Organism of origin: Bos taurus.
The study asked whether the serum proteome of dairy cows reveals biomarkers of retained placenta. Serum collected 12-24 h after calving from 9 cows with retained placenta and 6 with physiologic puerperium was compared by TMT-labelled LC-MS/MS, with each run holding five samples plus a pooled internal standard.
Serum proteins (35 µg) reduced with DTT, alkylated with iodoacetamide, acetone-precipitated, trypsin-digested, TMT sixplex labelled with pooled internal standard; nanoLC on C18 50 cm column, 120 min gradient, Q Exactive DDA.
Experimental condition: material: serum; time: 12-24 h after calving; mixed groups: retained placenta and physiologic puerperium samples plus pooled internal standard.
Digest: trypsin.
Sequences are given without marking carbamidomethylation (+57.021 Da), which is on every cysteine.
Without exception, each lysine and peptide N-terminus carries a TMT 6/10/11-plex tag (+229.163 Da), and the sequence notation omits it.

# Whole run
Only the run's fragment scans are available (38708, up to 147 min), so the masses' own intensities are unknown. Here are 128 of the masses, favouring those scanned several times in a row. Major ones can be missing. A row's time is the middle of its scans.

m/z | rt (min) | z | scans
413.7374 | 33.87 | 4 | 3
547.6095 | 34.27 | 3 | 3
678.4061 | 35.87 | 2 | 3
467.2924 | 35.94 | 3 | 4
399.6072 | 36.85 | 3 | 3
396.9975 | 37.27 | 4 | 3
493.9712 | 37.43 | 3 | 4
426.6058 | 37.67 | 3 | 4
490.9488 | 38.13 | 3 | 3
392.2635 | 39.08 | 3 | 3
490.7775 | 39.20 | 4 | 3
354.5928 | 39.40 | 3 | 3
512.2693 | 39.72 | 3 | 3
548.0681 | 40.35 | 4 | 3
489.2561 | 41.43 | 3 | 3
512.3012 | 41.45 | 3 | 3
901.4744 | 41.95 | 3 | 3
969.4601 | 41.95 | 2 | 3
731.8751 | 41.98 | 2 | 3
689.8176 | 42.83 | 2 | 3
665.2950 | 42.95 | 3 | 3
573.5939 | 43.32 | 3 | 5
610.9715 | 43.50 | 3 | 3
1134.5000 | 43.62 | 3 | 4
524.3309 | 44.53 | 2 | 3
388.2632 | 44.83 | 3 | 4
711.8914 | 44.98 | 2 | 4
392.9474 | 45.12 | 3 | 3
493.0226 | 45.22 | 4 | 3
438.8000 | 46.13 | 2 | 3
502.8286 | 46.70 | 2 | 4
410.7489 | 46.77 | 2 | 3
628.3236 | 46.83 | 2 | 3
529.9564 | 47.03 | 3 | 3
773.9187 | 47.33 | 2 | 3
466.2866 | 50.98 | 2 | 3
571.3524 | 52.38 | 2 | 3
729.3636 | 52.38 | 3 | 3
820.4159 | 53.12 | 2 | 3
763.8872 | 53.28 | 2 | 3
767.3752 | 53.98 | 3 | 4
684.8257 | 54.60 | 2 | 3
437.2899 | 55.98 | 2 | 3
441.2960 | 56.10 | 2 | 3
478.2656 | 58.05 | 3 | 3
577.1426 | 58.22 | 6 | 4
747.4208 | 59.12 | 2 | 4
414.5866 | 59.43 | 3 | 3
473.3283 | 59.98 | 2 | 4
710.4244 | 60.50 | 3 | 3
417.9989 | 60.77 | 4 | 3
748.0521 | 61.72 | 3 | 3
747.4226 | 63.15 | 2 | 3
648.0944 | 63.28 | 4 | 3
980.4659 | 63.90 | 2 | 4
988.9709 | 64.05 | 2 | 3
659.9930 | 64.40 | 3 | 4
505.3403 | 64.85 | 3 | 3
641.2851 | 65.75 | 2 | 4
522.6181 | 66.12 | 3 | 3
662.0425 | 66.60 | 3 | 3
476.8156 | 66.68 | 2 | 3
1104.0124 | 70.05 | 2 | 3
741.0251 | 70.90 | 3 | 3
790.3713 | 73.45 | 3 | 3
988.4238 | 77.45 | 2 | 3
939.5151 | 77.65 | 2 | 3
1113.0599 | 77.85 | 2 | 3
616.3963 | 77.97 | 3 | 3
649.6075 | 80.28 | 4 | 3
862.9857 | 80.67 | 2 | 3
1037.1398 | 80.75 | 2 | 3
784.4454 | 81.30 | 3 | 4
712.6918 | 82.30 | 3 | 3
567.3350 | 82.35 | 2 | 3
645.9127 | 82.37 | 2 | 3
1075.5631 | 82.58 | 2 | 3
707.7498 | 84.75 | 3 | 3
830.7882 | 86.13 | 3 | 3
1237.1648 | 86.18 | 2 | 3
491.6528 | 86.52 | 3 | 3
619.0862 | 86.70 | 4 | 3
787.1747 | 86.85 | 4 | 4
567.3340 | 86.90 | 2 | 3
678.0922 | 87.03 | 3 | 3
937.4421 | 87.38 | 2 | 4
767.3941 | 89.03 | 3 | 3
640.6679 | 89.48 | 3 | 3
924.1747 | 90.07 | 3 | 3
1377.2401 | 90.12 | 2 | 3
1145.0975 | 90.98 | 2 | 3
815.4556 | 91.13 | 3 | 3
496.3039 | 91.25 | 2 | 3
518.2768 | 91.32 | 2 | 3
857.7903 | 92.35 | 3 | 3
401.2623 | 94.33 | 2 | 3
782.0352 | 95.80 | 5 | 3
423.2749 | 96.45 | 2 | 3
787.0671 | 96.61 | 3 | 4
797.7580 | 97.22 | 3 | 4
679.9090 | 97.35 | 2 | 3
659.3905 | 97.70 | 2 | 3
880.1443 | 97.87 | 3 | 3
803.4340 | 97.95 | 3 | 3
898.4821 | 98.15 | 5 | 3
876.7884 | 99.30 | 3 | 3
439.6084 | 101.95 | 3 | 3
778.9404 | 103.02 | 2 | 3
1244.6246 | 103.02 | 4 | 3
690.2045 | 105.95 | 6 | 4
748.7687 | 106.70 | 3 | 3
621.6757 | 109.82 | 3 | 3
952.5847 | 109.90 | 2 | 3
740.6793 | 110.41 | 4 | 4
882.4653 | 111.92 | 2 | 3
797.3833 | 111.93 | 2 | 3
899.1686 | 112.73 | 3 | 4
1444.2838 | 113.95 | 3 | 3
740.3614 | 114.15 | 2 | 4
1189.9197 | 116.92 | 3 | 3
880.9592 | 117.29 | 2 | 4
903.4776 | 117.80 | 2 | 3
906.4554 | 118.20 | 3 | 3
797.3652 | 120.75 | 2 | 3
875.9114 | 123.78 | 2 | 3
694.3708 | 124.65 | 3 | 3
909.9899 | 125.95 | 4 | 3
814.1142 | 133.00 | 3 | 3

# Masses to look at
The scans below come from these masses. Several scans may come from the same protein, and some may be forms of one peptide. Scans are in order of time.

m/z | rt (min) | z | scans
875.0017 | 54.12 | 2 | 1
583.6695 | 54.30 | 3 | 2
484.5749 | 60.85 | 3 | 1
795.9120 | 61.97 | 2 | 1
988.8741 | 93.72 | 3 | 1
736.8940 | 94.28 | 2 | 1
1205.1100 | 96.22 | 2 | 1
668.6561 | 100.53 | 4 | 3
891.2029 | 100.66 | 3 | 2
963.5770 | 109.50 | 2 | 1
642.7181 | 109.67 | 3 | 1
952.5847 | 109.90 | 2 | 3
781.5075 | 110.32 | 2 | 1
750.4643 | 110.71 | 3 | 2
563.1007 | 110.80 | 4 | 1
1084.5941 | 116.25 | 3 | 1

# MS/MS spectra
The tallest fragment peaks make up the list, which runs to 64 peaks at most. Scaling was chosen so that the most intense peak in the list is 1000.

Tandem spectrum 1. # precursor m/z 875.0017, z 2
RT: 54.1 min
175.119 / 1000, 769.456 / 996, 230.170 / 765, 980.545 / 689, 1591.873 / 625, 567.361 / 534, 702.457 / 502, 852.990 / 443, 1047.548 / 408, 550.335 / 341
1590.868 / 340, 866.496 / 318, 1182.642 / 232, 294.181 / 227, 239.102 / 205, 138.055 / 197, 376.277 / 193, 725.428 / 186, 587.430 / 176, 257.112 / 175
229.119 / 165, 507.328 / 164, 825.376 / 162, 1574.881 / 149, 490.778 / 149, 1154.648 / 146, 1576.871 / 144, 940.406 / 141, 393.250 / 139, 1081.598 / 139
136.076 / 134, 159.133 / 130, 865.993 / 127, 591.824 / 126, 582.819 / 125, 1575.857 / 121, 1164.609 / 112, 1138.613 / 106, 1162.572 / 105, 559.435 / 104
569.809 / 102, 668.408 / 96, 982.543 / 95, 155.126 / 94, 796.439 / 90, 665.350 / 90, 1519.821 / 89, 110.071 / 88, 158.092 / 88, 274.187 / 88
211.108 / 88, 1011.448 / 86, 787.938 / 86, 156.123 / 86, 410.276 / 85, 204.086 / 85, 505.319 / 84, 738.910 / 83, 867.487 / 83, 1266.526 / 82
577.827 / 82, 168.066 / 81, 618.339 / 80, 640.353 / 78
Best hit: KDYDTTPPVVR [99%]
Fragment annotation: 136.076 (imm Y), 158.092 (y1-17), 175.119 (y1), 230.170 (tag ion), 274.187 (y2), 294.181 (internal PPV), 393.250 (internal PPVV), 550.335 (y5-17), 559.435 (a1), 567.361 (y5), 582.819 (b6-18^2), 587.430 (b1), 591.824 (b6^2), 640.353 (b7^2), 668.408 (y6), 702.457 (b2), 769.456 (y7), 787.938 (b10^2), 865.993 (prec-18^2), 980.545 (b4), 1047.548 (y9), 1081.598 (b5), 1154.648 (a6), 1162.572 (y10), 1182.642 (b6), 1574.881 (b10)

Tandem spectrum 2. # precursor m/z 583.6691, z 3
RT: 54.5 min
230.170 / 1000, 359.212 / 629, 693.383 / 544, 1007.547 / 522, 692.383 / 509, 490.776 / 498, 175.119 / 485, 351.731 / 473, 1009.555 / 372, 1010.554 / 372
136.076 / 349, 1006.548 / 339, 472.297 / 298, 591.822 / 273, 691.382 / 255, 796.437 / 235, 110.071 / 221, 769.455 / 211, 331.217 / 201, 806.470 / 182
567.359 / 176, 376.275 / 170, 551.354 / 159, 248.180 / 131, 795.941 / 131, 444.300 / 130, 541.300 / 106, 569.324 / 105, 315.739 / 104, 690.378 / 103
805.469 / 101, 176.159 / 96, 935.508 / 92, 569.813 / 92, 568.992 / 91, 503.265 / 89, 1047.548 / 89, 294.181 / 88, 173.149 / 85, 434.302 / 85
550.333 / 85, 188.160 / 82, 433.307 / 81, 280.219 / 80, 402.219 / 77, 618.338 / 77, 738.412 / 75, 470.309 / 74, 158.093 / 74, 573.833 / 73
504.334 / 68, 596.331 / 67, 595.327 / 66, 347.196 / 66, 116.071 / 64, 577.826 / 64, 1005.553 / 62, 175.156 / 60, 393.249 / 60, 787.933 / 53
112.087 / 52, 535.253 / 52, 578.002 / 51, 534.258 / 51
The same neutral mass as scan 1, in a different charge state and at about the same time. Shared peaks include that scan's b6^2, y1, y5, y7 and y9.
Best hit: KDYDTTPPVVR [99%]
Fragment annotation: 112.087 (imm R-17), 136.076 (imm Y), 158.093 (y1-17), 175.119 (y1), 230.170 (tag ion), 294.181 (internal PPV), 351.731 (b2^2), 393.249 (internal PPVV), 470.309 (y4), 490.776 (b4^2), 541.300 (b5^2), 550.333 (y5-17), 567.359 (y5), 591.822 (b6^2), 738.412 (b9^2), 769.455 (y7), 1047.548 (y9)

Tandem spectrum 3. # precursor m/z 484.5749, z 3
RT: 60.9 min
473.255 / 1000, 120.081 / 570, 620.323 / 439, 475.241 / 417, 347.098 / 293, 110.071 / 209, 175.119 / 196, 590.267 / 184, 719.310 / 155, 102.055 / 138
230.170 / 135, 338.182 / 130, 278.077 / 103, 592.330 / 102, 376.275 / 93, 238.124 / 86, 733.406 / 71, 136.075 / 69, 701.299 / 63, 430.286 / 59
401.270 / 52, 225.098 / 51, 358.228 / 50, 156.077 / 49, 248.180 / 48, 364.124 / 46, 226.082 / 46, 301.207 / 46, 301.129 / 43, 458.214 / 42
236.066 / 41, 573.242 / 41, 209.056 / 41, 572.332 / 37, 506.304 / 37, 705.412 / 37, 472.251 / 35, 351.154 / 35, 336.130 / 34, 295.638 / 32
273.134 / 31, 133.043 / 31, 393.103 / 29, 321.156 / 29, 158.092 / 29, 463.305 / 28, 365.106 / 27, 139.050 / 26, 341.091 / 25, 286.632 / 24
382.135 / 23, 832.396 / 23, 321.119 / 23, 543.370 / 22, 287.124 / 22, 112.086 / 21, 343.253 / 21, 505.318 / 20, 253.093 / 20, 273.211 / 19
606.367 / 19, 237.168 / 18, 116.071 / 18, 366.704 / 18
Best hit: AGDFLEN(+0.98)HYR [99%]
Fragment annotation: 102.055 (imm E), 110.071 (imm H), 112.086 (imm R-17), 120.081 (imm F), 136.075 (imm Y), 158.092 (y1-17), 175.119 (y1), 225.098 (internal N(+0.98)H-28), 230.170 (tag ion), 238.124 (y3^2), 253.093 (internal N(+0.98)H), 273.134 (internal HY-28), 273.211 (a1), 287.124 (y4-17^2), 295.638 (y4^2), 301.129 (internal HY), 301.207 (b1), 321.156 (y2-17), 338.182 (y2), 351.154 (y5-18^2), 358.228 (b2), 364.124 (internal EN(+0.98)H-18), 382.135 (internal EN(+0.98)H), 458.214 (y3-17), 473.255 (b3), 475.241 (y3), 573.242 (y4-17), 590.267 (y4), 592.330 (a4), 620.323 (b4), 701.299 (y5-18), 705.412 (a5), 719.310 (y5), 733.406 (b5), 832.396 (y6)

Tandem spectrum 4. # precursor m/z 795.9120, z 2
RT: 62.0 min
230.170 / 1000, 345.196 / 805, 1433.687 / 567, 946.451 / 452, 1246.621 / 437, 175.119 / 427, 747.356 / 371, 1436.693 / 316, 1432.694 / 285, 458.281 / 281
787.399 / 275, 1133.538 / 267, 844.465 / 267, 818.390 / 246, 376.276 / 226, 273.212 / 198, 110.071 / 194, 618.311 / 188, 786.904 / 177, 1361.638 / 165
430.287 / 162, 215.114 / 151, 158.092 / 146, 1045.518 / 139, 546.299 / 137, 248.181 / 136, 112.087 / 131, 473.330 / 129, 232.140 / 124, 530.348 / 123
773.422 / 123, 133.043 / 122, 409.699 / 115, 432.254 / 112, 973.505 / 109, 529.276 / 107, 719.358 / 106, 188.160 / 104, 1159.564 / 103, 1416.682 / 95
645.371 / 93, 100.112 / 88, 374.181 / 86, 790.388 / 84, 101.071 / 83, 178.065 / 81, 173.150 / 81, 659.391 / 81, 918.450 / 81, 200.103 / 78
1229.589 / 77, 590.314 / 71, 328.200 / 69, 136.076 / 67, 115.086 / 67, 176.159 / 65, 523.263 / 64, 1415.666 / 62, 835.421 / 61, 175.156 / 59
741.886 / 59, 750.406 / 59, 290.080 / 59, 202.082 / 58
Best hit: DICEAQVNSLGR [99%]
Fragment annotation: 101.071 (imm Q), 112.087 (imm R-17), 133.043 (imm C(cam)), 158.092 (y1-17), 175.119 (y1), 200.103 (internal AQ), 202.082 (internal NS), 215.114 (y2-17), 230.170 (tag ion), 232.140 (y2), 290.080 (internal CE), 328.200 (y3-17), 345.196 (b1), 430.287 (a2), 432.254 (y4), 458.281 (b2), 529.276 (y5-17), 546.299 (y5), 590.314 (a3), 618.311 (b3), 645.371 (y6), 719.358 (a4), 747.356 (b4), 773.422 (y7), 786.904 (prec-18^2), 787.399 (prec-17^2), 818.390 (b5), 844.465 (y8), 918.450 (a6), 946.451 (b6), 973.505 (y9), 1045.518 (b7), 1133.538 (y10), 1159.564 (b8), 1246.621 (y11)

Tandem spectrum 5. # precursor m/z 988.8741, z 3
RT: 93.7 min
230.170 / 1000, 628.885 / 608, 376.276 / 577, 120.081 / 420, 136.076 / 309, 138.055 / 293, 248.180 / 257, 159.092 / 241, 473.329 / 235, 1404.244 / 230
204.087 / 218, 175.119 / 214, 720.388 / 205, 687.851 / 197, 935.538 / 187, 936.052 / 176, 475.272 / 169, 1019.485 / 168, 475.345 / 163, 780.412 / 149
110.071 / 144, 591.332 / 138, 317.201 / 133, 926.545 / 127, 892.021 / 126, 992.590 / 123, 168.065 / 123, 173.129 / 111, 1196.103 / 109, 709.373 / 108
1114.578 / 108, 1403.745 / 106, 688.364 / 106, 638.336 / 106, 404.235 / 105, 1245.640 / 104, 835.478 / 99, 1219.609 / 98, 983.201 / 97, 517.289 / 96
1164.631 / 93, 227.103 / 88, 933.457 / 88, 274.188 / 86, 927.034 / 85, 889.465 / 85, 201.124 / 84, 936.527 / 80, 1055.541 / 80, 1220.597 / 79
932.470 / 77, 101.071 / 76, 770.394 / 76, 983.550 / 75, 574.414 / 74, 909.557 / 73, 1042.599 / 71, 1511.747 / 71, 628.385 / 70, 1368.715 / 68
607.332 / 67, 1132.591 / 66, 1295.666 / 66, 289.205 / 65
Best hit: SSAYAAFQYRPPSTWLTAYVVK [99%]
Fragment annotation: 101.071 (imm Q), 120.081 (imm F), 136.076 (imm Y), 159.092 (imm W), 230.170 (tag ion), 289.205 (a1), 317.201 (b1), 376.276 (y1), 404.235 (b2), 475.272 (b3), 475.345 (y2), 574.414 (y3), 638.336 (b4), 687.851 (b10^2), 709.373 (b5), 780.412 (b6), 909.557 (y6), 983.201 (prec-17^3), 1055.541 (b8), 1114.578 (b18^2), 1196.103 (b19^2), 1245.640 (b20^2)

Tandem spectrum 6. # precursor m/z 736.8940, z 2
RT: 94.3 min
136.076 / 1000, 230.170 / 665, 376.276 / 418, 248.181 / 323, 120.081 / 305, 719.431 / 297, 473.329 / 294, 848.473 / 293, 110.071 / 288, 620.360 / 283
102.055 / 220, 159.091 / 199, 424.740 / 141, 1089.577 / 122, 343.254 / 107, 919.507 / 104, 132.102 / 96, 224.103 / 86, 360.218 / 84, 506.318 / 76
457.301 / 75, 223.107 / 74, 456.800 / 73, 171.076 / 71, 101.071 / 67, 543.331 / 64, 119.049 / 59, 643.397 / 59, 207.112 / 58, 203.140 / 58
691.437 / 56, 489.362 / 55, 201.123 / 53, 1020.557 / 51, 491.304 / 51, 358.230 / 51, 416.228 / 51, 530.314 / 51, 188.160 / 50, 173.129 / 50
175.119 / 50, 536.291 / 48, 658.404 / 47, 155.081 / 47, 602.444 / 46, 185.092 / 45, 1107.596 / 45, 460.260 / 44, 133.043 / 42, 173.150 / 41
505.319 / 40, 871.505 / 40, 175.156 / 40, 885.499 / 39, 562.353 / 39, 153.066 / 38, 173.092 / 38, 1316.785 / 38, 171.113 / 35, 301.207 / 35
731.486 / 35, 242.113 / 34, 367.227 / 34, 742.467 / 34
Best hit: LYNVEATSYAL [99%]
Fragment annotation: 102.055 (imm E), 132.102 (y1), 136.076 (imm Y), 203.140 (y2), 230.170 (tag ion), 343.254 (b1), 506.318 (b2), 620.360 (b3), 691.437 (a4), 719.431 (b4), 848.473 (b5), 919.507 (b6), 1020.557 (b7), 1089.577 (b8-18), 1107.596 (b8)

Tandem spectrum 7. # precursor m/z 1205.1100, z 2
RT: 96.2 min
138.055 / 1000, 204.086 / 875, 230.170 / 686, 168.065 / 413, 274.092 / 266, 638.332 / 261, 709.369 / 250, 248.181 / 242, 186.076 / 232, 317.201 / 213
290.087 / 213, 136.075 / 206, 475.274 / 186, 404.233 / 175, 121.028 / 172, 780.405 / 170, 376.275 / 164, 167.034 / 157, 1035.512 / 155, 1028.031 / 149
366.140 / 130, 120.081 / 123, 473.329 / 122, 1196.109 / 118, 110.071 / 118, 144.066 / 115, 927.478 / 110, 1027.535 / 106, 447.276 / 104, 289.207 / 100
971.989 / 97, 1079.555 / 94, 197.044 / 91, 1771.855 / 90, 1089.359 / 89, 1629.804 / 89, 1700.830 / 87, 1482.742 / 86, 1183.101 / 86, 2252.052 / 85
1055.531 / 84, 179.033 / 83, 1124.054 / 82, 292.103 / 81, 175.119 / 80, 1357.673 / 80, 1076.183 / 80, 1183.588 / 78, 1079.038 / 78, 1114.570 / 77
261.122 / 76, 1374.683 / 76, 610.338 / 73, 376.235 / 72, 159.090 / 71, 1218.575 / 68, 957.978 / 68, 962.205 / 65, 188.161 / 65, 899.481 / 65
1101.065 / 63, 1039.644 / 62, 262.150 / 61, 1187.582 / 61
Relative to scan 5, the neutral mass is about 555.40 Da lighter. Shared peaks include that scan's b1, b2, b3, b4, b5, b6, b8 and b18^2.
Best hit: SSAYAAFQYRPPSTWLTAY [99%]
Fragment annotation: 120.081 (imm F), 136.075 (imm Y), 159.090 (imm W), 230.170 (tag ion), 289.207 (a1), 317.201 (b1), 376.235 (a2), 404.233 (b2), 447.276 (a3), 475.274 (b3), 610.338 (a4), 638.332 (b4), 709.369 (b5), 780.405 (b6), 899.481 (a7), 927.478 (b7), 971.989 (b15^2), 1027.535 (a8), 1035.512 (y9), 1055.531 (b8), 1079.038 (b17^2), 1114.570 (b18^2), 1196.109 (prec-18^2), 1218.575 (b9), 1357.673 (b10-17), 1374.683 (b10), 1482.742 (y12), 1629.804 (y13), 1700.830 (y14), 1771.855 (y15)

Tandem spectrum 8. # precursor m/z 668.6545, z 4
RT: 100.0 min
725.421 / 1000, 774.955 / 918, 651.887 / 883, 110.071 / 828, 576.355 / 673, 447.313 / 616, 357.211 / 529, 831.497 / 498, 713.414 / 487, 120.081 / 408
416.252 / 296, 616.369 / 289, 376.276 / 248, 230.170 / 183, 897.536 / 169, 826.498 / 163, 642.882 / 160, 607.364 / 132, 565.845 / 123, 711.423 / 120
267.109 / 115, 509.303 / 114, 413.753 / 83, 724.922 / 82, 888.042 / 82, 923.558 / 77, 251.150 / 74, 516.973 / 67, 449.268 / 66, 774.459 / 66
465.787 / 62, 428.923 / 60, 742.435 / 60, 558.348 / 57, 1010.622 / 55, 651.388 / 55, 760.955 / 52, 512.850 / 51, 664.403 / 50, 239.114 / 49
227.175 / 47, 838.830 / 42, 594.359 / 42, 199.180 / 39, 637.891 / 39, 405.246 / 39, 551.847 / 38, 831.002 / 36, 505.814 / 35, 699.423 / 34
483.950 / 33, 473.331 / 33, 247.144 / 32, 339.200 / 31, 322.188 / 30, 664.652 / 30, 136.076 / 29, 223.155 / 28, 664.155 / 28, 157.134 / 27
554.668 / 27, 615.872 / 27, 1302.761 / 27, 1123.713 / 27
Best hit: EKDVSLTAFVLIALHEAK [99%]
Fragment annotation: 110.071 (imm H), 120.081 (imm F), 199.180 (internal LI-28), 223.155 (internal LH-28), 227.175 (internal LI), 230.170 (tag ion), 239.114 (internal HE-28), 247.144 (internal FV), 251.150 (internal LH), 267.109 (internal HE), 322.188 (internal ALH), 357.211 (y4^2), 376.276 (y1), 413.753 (y5^2), 416.252 (b3^2), 447.313 (y2), 449.268 (y6^2), 465.787 (b4^2), 505.814 (y7^2), 509.303 (b5^2), 558.348 (y3-18), 565.845 (b6^2), 576.355 (y3), 607.364 (b7-18^2), 616.369 (b7^2), 642.882 (b8-18^2), 651.887 (b8^2), 664.155 (prec-18^4), 664.403 (prec-17^4), 664.652 (prec-17^4+i), 699.423 (b15^3), 713.414 (y4), 725.421 (b9^2), 742.435 (b16^3), 774.955 (b10^2), 826.498 (y5), 831.497 (b3), 888.042 (b12^2), 897.536 (y6), 923.558 (b13^2), 1010.622 (y7), 1123.713 (y8), 1302.761 (b8)

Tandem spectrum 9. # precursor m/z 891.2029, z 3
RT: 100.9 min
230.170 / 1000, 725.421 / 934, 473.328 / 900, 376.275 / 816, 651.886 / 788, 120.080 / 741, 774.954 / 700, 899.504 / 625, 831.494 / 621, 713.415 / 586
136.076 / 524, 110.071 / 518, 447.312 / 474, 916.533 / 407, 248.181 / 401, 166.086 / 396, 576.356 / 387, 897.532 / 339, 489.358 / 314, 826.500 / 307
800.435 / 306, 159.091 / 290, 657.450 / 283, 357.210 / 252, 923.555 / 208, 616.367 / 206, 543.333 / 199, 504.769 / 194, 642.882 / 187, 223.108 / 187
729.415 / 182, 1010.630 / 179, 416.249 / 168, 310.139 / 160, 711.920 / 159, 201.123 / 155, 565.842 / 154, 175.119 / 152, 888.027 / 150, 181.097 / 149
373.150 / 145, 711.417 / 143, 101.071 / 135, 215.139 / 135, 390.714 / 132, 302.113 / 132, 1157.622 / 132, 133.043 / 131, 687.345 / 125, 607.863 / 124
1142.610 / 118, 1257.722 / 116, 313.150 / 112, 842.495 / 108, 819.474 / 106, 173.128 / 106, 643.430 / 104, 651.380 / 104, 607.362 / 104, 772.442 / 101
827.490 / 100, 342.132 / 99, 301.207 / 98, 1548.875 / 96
Same neutral mass as scan 8, at another charge. The peaks in common include that scan's y1, y2, y3, y4, y4^2, y5, y6 and y7.
Best hit: EKDVSLTAFVLIALHEAK [99%]
Fragment annotation: 110.071 (imm H), 120.080 (imm F), 173.128 (internal SL-28), 201.123 (internal SL), 215.139 (internal LT), 230.170 (tag ion), 357.210 (y4^2), 376.275 (y1), 416.249 (b3^2), 447.312 (y2), 565.842 (b6^2), 576.356 (y3), 607.362 (b7-18^2), 607.863 (b7-17^2), 616.367 (b7^2), 642.882 (b8-18^2), 651.886 (b8^2), 713.415 (y4), 725.421 (b9^2), 774.954 (b10^2), 826.500 (y5), 831.494 (b3), 888.027 (b12^2), 897.532 (y6), 923.555 (b13^2), 1010.630 (y7)

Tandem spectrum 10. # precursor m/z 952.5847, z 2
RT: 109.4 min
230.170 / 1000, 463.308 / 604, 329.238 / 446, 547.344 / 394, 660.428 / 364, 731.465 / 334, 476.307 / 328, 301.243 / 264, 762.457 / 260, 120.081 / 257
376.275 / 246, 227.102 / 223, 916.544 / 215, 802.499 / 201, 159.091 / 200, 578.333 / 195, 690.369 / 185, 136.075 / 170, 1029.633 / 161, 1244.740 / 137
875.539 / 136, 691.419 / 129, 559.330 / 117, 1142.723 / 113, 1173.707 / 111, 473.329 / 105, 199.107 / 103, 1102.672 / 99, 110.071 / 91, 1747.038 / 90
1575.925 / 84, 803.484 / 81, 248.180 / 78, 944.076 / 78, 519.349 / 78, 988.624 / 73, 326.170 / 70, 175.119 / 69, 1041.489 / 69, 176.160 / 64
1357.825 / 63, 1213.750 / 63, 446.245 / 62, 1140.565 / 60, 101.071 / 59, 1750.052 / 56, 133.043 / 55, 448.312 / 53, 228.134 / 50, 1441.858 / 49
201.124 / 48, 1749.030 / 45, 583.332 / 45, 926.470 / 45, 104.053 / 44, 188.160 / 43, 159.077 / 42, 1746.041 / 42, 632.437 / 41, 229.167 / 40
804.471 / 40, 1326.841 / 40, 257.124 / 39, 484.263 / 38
Best hit: VFALAANLIAIDSK [99%]
Fragment annotation: 120.081 (imm F), 228.134 (internal NL), 230.170 (tag ion), 257.124 (internal AAN), 301.243 (a1), 329.238 (b1), 376.275 (y1), 448.312 (a2), 463.308 (y2), 476.307 (b2), 519.349 (a3), 547.344 (b3), 578.333 (y3), 632.437 (a4), 660.428 (b4), 691.419 (y4), 731.465 (b5), 762.457 (y5), 802.499 (b6), 875.539 (y6), 916.544 (b7), 944.076 (prec-17^2), 988.624 (y7), 1029.633 (b8), 1102.672 (y8), 1142.723 (b9), 1173.707 (y9), 1213.750 (b10), 1244.740 (y10), 1326.841 (b11), 1357.825 (y11), 1441.858 (b12), 1575.925 (y13)

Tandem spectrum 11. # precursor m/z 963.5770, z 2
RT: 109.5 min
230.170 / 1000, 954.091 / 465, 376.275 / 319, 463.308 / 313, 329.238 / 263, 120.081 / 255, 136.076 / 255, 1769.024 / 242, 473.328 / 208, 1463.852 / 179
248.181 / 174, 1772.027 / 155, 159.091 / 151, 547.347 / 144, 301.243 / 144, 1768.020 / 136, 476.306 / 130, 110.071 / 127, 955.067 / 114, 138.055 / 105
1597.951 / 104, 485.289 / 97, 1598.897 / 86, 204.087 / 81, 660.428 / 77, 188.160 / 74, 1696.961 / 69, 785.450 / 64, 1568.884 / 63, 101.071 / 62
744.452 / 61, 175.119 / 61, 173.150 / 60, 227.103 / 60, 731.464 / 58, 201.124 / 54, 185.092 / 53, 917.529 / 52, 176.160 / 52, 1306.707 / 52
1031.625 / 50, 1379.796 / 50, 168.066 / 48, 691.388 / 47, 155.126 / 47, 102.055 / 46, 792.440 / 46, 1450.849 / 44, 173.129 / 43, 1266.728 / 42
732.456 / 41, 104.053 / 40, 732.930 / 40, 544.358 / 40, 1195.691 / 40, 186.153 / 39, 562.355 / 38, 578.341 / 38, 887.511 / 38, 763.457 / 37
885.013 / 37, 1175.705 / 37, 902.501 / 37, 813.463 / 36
Relative to scan 10, the neutral mass is about 21.98 Da heavier. The peaks in common include that scan's b1, b2, b3, b4, b5, y1 and y2. Moved by the same mass: that scan's b12 to 1463.852, y9 to 1195.691, y10 to 1266.728, y11 to 1379.796.
Best hit: VFALAANLIAIDSK, carrying a sodium ion in place of a proton (+21.982 Da) at an undetermined site [90%]
Fragment annotation: 120.081 (imm F), 230.170 (tag ion), 301.243 (a1), 329.238 (b1), 376.275 (y1), 463.308 (y2), 476.306 (b2), 547.347 (b3), 660.428 (b4), 731.464 (b5), 955.067 (prec-17^2), 1195.691 (y9), 1266.728 (y10), 1379.796 (y11), 1450.849 (y12), 1463.852 (b12)

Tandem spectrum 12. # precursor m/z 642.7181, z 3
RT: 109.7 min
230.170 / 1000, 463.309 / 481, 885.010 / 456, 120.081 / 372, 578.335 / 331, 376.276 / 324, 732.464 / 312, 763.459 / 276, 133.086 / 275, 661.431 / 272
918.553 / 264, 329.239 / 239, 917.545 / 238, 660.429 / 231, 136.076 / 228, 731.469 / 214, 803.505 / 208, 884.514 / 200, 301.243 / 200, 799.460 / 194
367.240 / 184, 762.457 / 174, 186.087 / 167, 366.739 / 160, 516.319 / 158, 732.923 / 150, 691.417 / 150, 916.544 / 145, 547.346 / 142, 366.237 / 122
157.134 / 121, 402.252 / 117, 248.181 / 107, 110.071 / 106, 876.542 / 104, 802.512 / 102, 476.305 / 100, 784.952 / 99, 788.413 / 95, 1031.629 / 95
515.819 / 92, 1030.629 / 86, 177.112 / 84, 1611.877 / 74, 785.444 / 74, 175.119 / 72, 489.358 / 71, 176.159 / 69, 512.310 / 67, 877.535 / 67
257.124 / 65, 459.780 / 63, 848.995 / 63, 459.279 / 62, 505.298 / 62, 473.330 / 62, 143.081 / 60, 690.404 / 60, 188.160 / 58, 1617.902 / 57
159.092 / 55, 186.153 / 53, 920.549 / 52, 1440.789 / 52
Same neutral mass and time as scan 11, whose b2, b3, b4, b5 and y2 are here too. So it is probably the same peptide, although on its own this scan gives no match.
Best hit: no peptide assigned

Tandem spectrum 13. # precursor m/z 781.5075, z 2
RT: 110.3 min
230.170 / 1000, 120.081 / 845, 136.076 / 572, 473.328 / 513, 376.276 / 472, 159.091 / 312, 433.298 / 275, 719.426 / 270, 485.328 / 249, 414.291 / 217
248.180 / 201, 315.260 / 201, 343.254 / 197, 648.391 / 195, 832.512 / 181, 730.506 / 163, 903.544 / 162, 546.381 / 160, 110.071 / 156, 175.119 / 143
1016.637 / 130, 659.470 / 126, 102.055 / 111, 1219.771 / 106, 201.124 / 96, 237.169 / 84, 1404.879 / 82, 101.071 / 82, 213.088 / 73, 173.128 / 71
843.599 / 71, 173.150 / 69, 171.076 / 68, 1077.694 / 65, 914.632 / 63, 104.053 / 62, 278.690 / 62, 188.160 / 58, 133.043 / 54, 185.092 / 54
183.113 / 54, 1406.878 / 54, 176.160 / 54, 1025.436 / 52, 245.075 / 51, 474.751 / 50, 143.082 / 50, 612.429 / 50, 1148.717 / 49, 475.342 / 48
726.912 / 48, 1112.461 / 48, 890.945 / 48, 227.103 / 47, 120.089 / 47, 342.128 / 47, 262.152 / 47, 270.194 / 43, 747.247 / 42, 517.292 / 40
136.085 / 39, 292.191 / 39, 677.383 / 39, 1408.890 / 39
Best hit: IAAYALALLGK [99%]
Fragment annotation: 136.076 (imm Y), 143.082 (internal AA), 230.170 (tag ion), 315.260 (a1), 343.254 (b1), 376.276 (y1), 414.291 (b2), 433.298 (y2), 485.328 (b3), 546.381 (y3), 648.391 (b4), 659.470 (y4), 719.426 (b5), 730.506 (y5), 832.512 (b6), 843.599 (y6), 903.544 (b7), 914.632 (y7), 1016.637 (b8), 1077.694 (y8), 1148.717 (y9), 1219.771 (y10)

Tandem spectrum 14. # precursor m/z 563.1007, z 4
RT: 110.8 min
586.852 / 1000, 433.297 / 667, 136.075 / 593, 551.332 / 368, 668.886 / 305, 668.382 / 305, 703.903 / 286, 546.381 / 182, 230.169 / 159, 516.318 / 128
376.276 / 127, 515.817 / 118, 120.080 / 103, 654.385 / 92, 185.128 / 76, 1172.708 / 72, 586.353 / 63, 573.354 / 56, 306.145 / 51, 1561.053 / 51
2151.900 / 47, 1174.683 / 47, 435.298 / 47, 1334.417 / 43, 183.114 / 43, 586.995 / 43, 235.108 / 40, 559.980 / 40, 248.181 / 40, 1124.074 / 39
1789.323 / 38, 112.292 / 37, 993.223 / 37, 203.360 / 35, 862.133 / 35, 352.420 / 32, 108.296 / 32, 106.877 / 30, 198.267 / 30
Compared with scan 13, this peptide measures about 687.37 Da heavier. The peaks in common include that scan's y1, y2 and y3. Moved by the same mass: that scan's b3 to 1172.708 (b9 here).
Best hit: RPYTVAIAAYALALLGK [99%]
Fragment annotation: 136.075 (imm Y), 185.128 (internal AI), 230.169 (tag ion), 235.108 (internal AY), 306.145 (internal AAY), 376.276 (y1), 433.297 (y2), 515.817 (b7^2), 516.318 (b7^2+i), 546.381 (y3), 551.332 (b8^2), 586.852 (b9^2), 668.382 (b10^2), 668.886 (b10^2+i), 703.903 (b11^2), 1172.708 (b9)

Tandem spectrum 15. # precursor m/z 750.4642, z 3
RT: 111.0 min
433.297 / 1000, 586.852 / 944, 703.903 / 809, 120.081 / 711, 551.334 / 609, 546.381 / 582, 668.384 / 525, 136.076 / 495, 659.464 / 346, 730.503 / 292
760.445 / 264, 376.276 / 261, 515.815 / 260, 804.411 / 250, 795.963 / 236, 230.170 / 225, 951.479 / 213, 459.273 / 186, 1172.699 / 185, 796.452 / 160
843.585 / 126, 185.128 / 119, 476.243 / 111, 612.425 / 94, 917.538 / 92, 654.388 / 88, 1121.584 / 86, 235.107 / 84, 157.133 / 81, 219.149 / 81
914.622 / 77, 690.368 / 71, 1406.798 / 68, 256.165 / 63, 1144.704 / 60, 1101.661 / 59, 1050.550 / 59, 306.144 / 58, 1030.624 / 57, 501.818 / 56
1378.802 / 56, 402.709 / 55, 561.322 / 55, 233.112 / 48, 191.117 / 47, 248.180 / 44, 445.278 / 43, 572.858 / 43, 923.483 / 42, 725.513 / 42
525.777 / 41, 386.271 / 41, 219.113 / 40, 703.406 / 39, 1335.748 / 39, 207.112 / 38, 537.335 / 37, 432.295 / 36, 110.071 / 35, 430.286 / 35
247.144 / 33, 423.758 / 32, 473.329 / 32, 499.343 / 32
The same neutral mass as scan 14, at another charge and at about the same time. Shared peaks include scan 14's b8^2, b9, b9^2, b10^2, b11^2, y1, y2 and y3.
Best hit: RPYTVAIAAYALALLGK [99%]
Fragment annotation: 136.076 (imm Y), 157.133 (internal AI-28), 185.128 (internal AI), 207.112 (internal AY-28), 230.170 (tag ion), 235.107 (internal AY), 256.165 (internal AIA), 306.144 (internal AAY), 376.276 (y1), 386.271 (b1), 423.758 (b5^2), 433.297 (y2), 459.273 (b6^2), 515.815 (b7^2), 546.381 (y3), 551.334 (b8^2), 586.852 (b9^2), 659.464 (y4), 668.384 (b10^2), 703.903 (b11^2), 730.503 (y5), 760.445 (b12^2), 795.963 (b13^2), 843.585 (y6), 914.622 (y7), 917.538 (b6), 1030.624 (b7), 1101.661 (b8), 1144.704 (a9), 1172.699 (b9), 1378.802 (a11), 1406.798 (b11)

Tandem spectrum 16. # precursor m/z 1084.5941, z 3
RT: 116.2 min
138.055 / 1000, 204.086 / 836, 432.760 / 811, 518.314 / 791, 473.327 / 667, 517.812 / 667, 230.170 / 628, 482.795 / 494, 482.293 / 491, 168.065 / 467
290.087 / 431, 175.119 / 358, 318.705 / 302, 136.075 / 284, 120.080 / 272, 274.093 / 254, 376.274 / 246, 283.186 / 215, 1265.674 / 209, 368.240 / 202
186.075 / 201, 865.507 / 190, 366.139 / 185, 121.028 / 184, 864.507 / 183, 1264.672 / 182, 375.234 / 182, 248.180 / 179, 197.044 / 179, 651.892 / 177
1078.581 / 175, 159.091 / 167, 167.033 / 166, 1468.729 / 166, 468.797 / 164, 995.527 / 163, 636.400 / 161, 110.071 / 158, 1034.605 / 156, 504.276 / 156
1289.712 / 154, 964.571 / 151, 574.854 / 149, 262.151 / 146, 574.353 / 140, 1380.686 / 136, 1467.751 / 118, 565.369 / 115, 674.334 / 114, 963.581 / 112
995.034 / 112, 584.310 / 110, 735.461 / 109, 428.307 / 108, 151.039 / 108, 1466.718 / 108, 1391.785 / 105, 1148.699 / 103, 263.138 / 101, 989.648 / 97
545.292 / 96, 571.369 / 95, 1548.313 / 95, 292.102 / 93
Best hit: WEEPN(+0.98)QKLYNVEATSYALLALLAR [20%] or WEEPNQKLYN(+0.98)VEATSYALLALLAR [15%]
The doubt is over which residue is modified.
Fragment annotation (first sequence): 136.075 (imm Y), 159.091 (imm W), 175.119 (y1), 230.170 (tag ion), 545.292 (b2), 674.334 (b3), 995.527 (b12^2), 1078.581 (prec-18^3), 1289.712 (y21^2), 1391.785 (y13)

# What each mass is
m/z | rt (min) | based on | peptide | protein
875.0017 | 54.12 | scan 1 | KDYDTTPPVVR | C3
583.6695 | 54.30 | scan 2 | KDYDTTPPVVR | C3
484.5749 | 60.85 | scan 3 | AGDFLEN(+0.98)HYR | C3
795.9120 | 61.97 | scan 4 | DICEAQVNSLGR | C3
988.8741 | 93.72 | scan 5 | SSAYAAFQYRPPSTWLTAYVVK | C3
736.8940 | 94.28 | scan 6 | LYNVEATSYAL | C3
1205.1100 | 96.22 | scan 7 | SSAYAAFQYRPPSTWLTAY | C3
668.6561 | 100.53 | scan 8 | EKDVSLTAFVLIALHEAK | C3
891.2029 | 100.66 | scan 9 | EKDVSLTAFVLIALHEAK | C3
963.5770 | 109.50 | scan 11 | VFALAANLIAIDSK + a sodium ion in place of a proton (+21.982 Da) (site open) | C3
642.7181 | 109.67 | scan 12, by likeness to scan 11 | VFALAANLIAIDSK + a sodium ion in place of a proton (+21.982 Da) (site open) | C3
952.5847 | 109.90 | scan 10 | VFALAANLIAIDSK | C3
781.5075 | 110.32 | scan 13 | IAAYALALLGK | C3
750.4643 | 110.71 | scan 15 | RPYTVAIAAYALALLGK | C3
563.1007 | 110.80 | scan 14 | RPYTVAIAAYALALLGK | C3
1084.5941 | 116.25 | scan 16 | WEEPN(+0.98)QKLYNVEATSYALLALLAR (only a guess) | C3, if the peptide is right

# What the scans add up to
- Scans 1, 2, 3, 4, 5, 6, 7, 8, 9, 10, 11, 13, 14 and 15: 10 peptides of Complement C3 (C3, Q2UVX4). These scans cover residues 1062-1097, 1137-1166, 1171-1180, 1184-1200, 1226-1236 and 1243-1253 of its 1661 residues. Scan 16 may belong here too.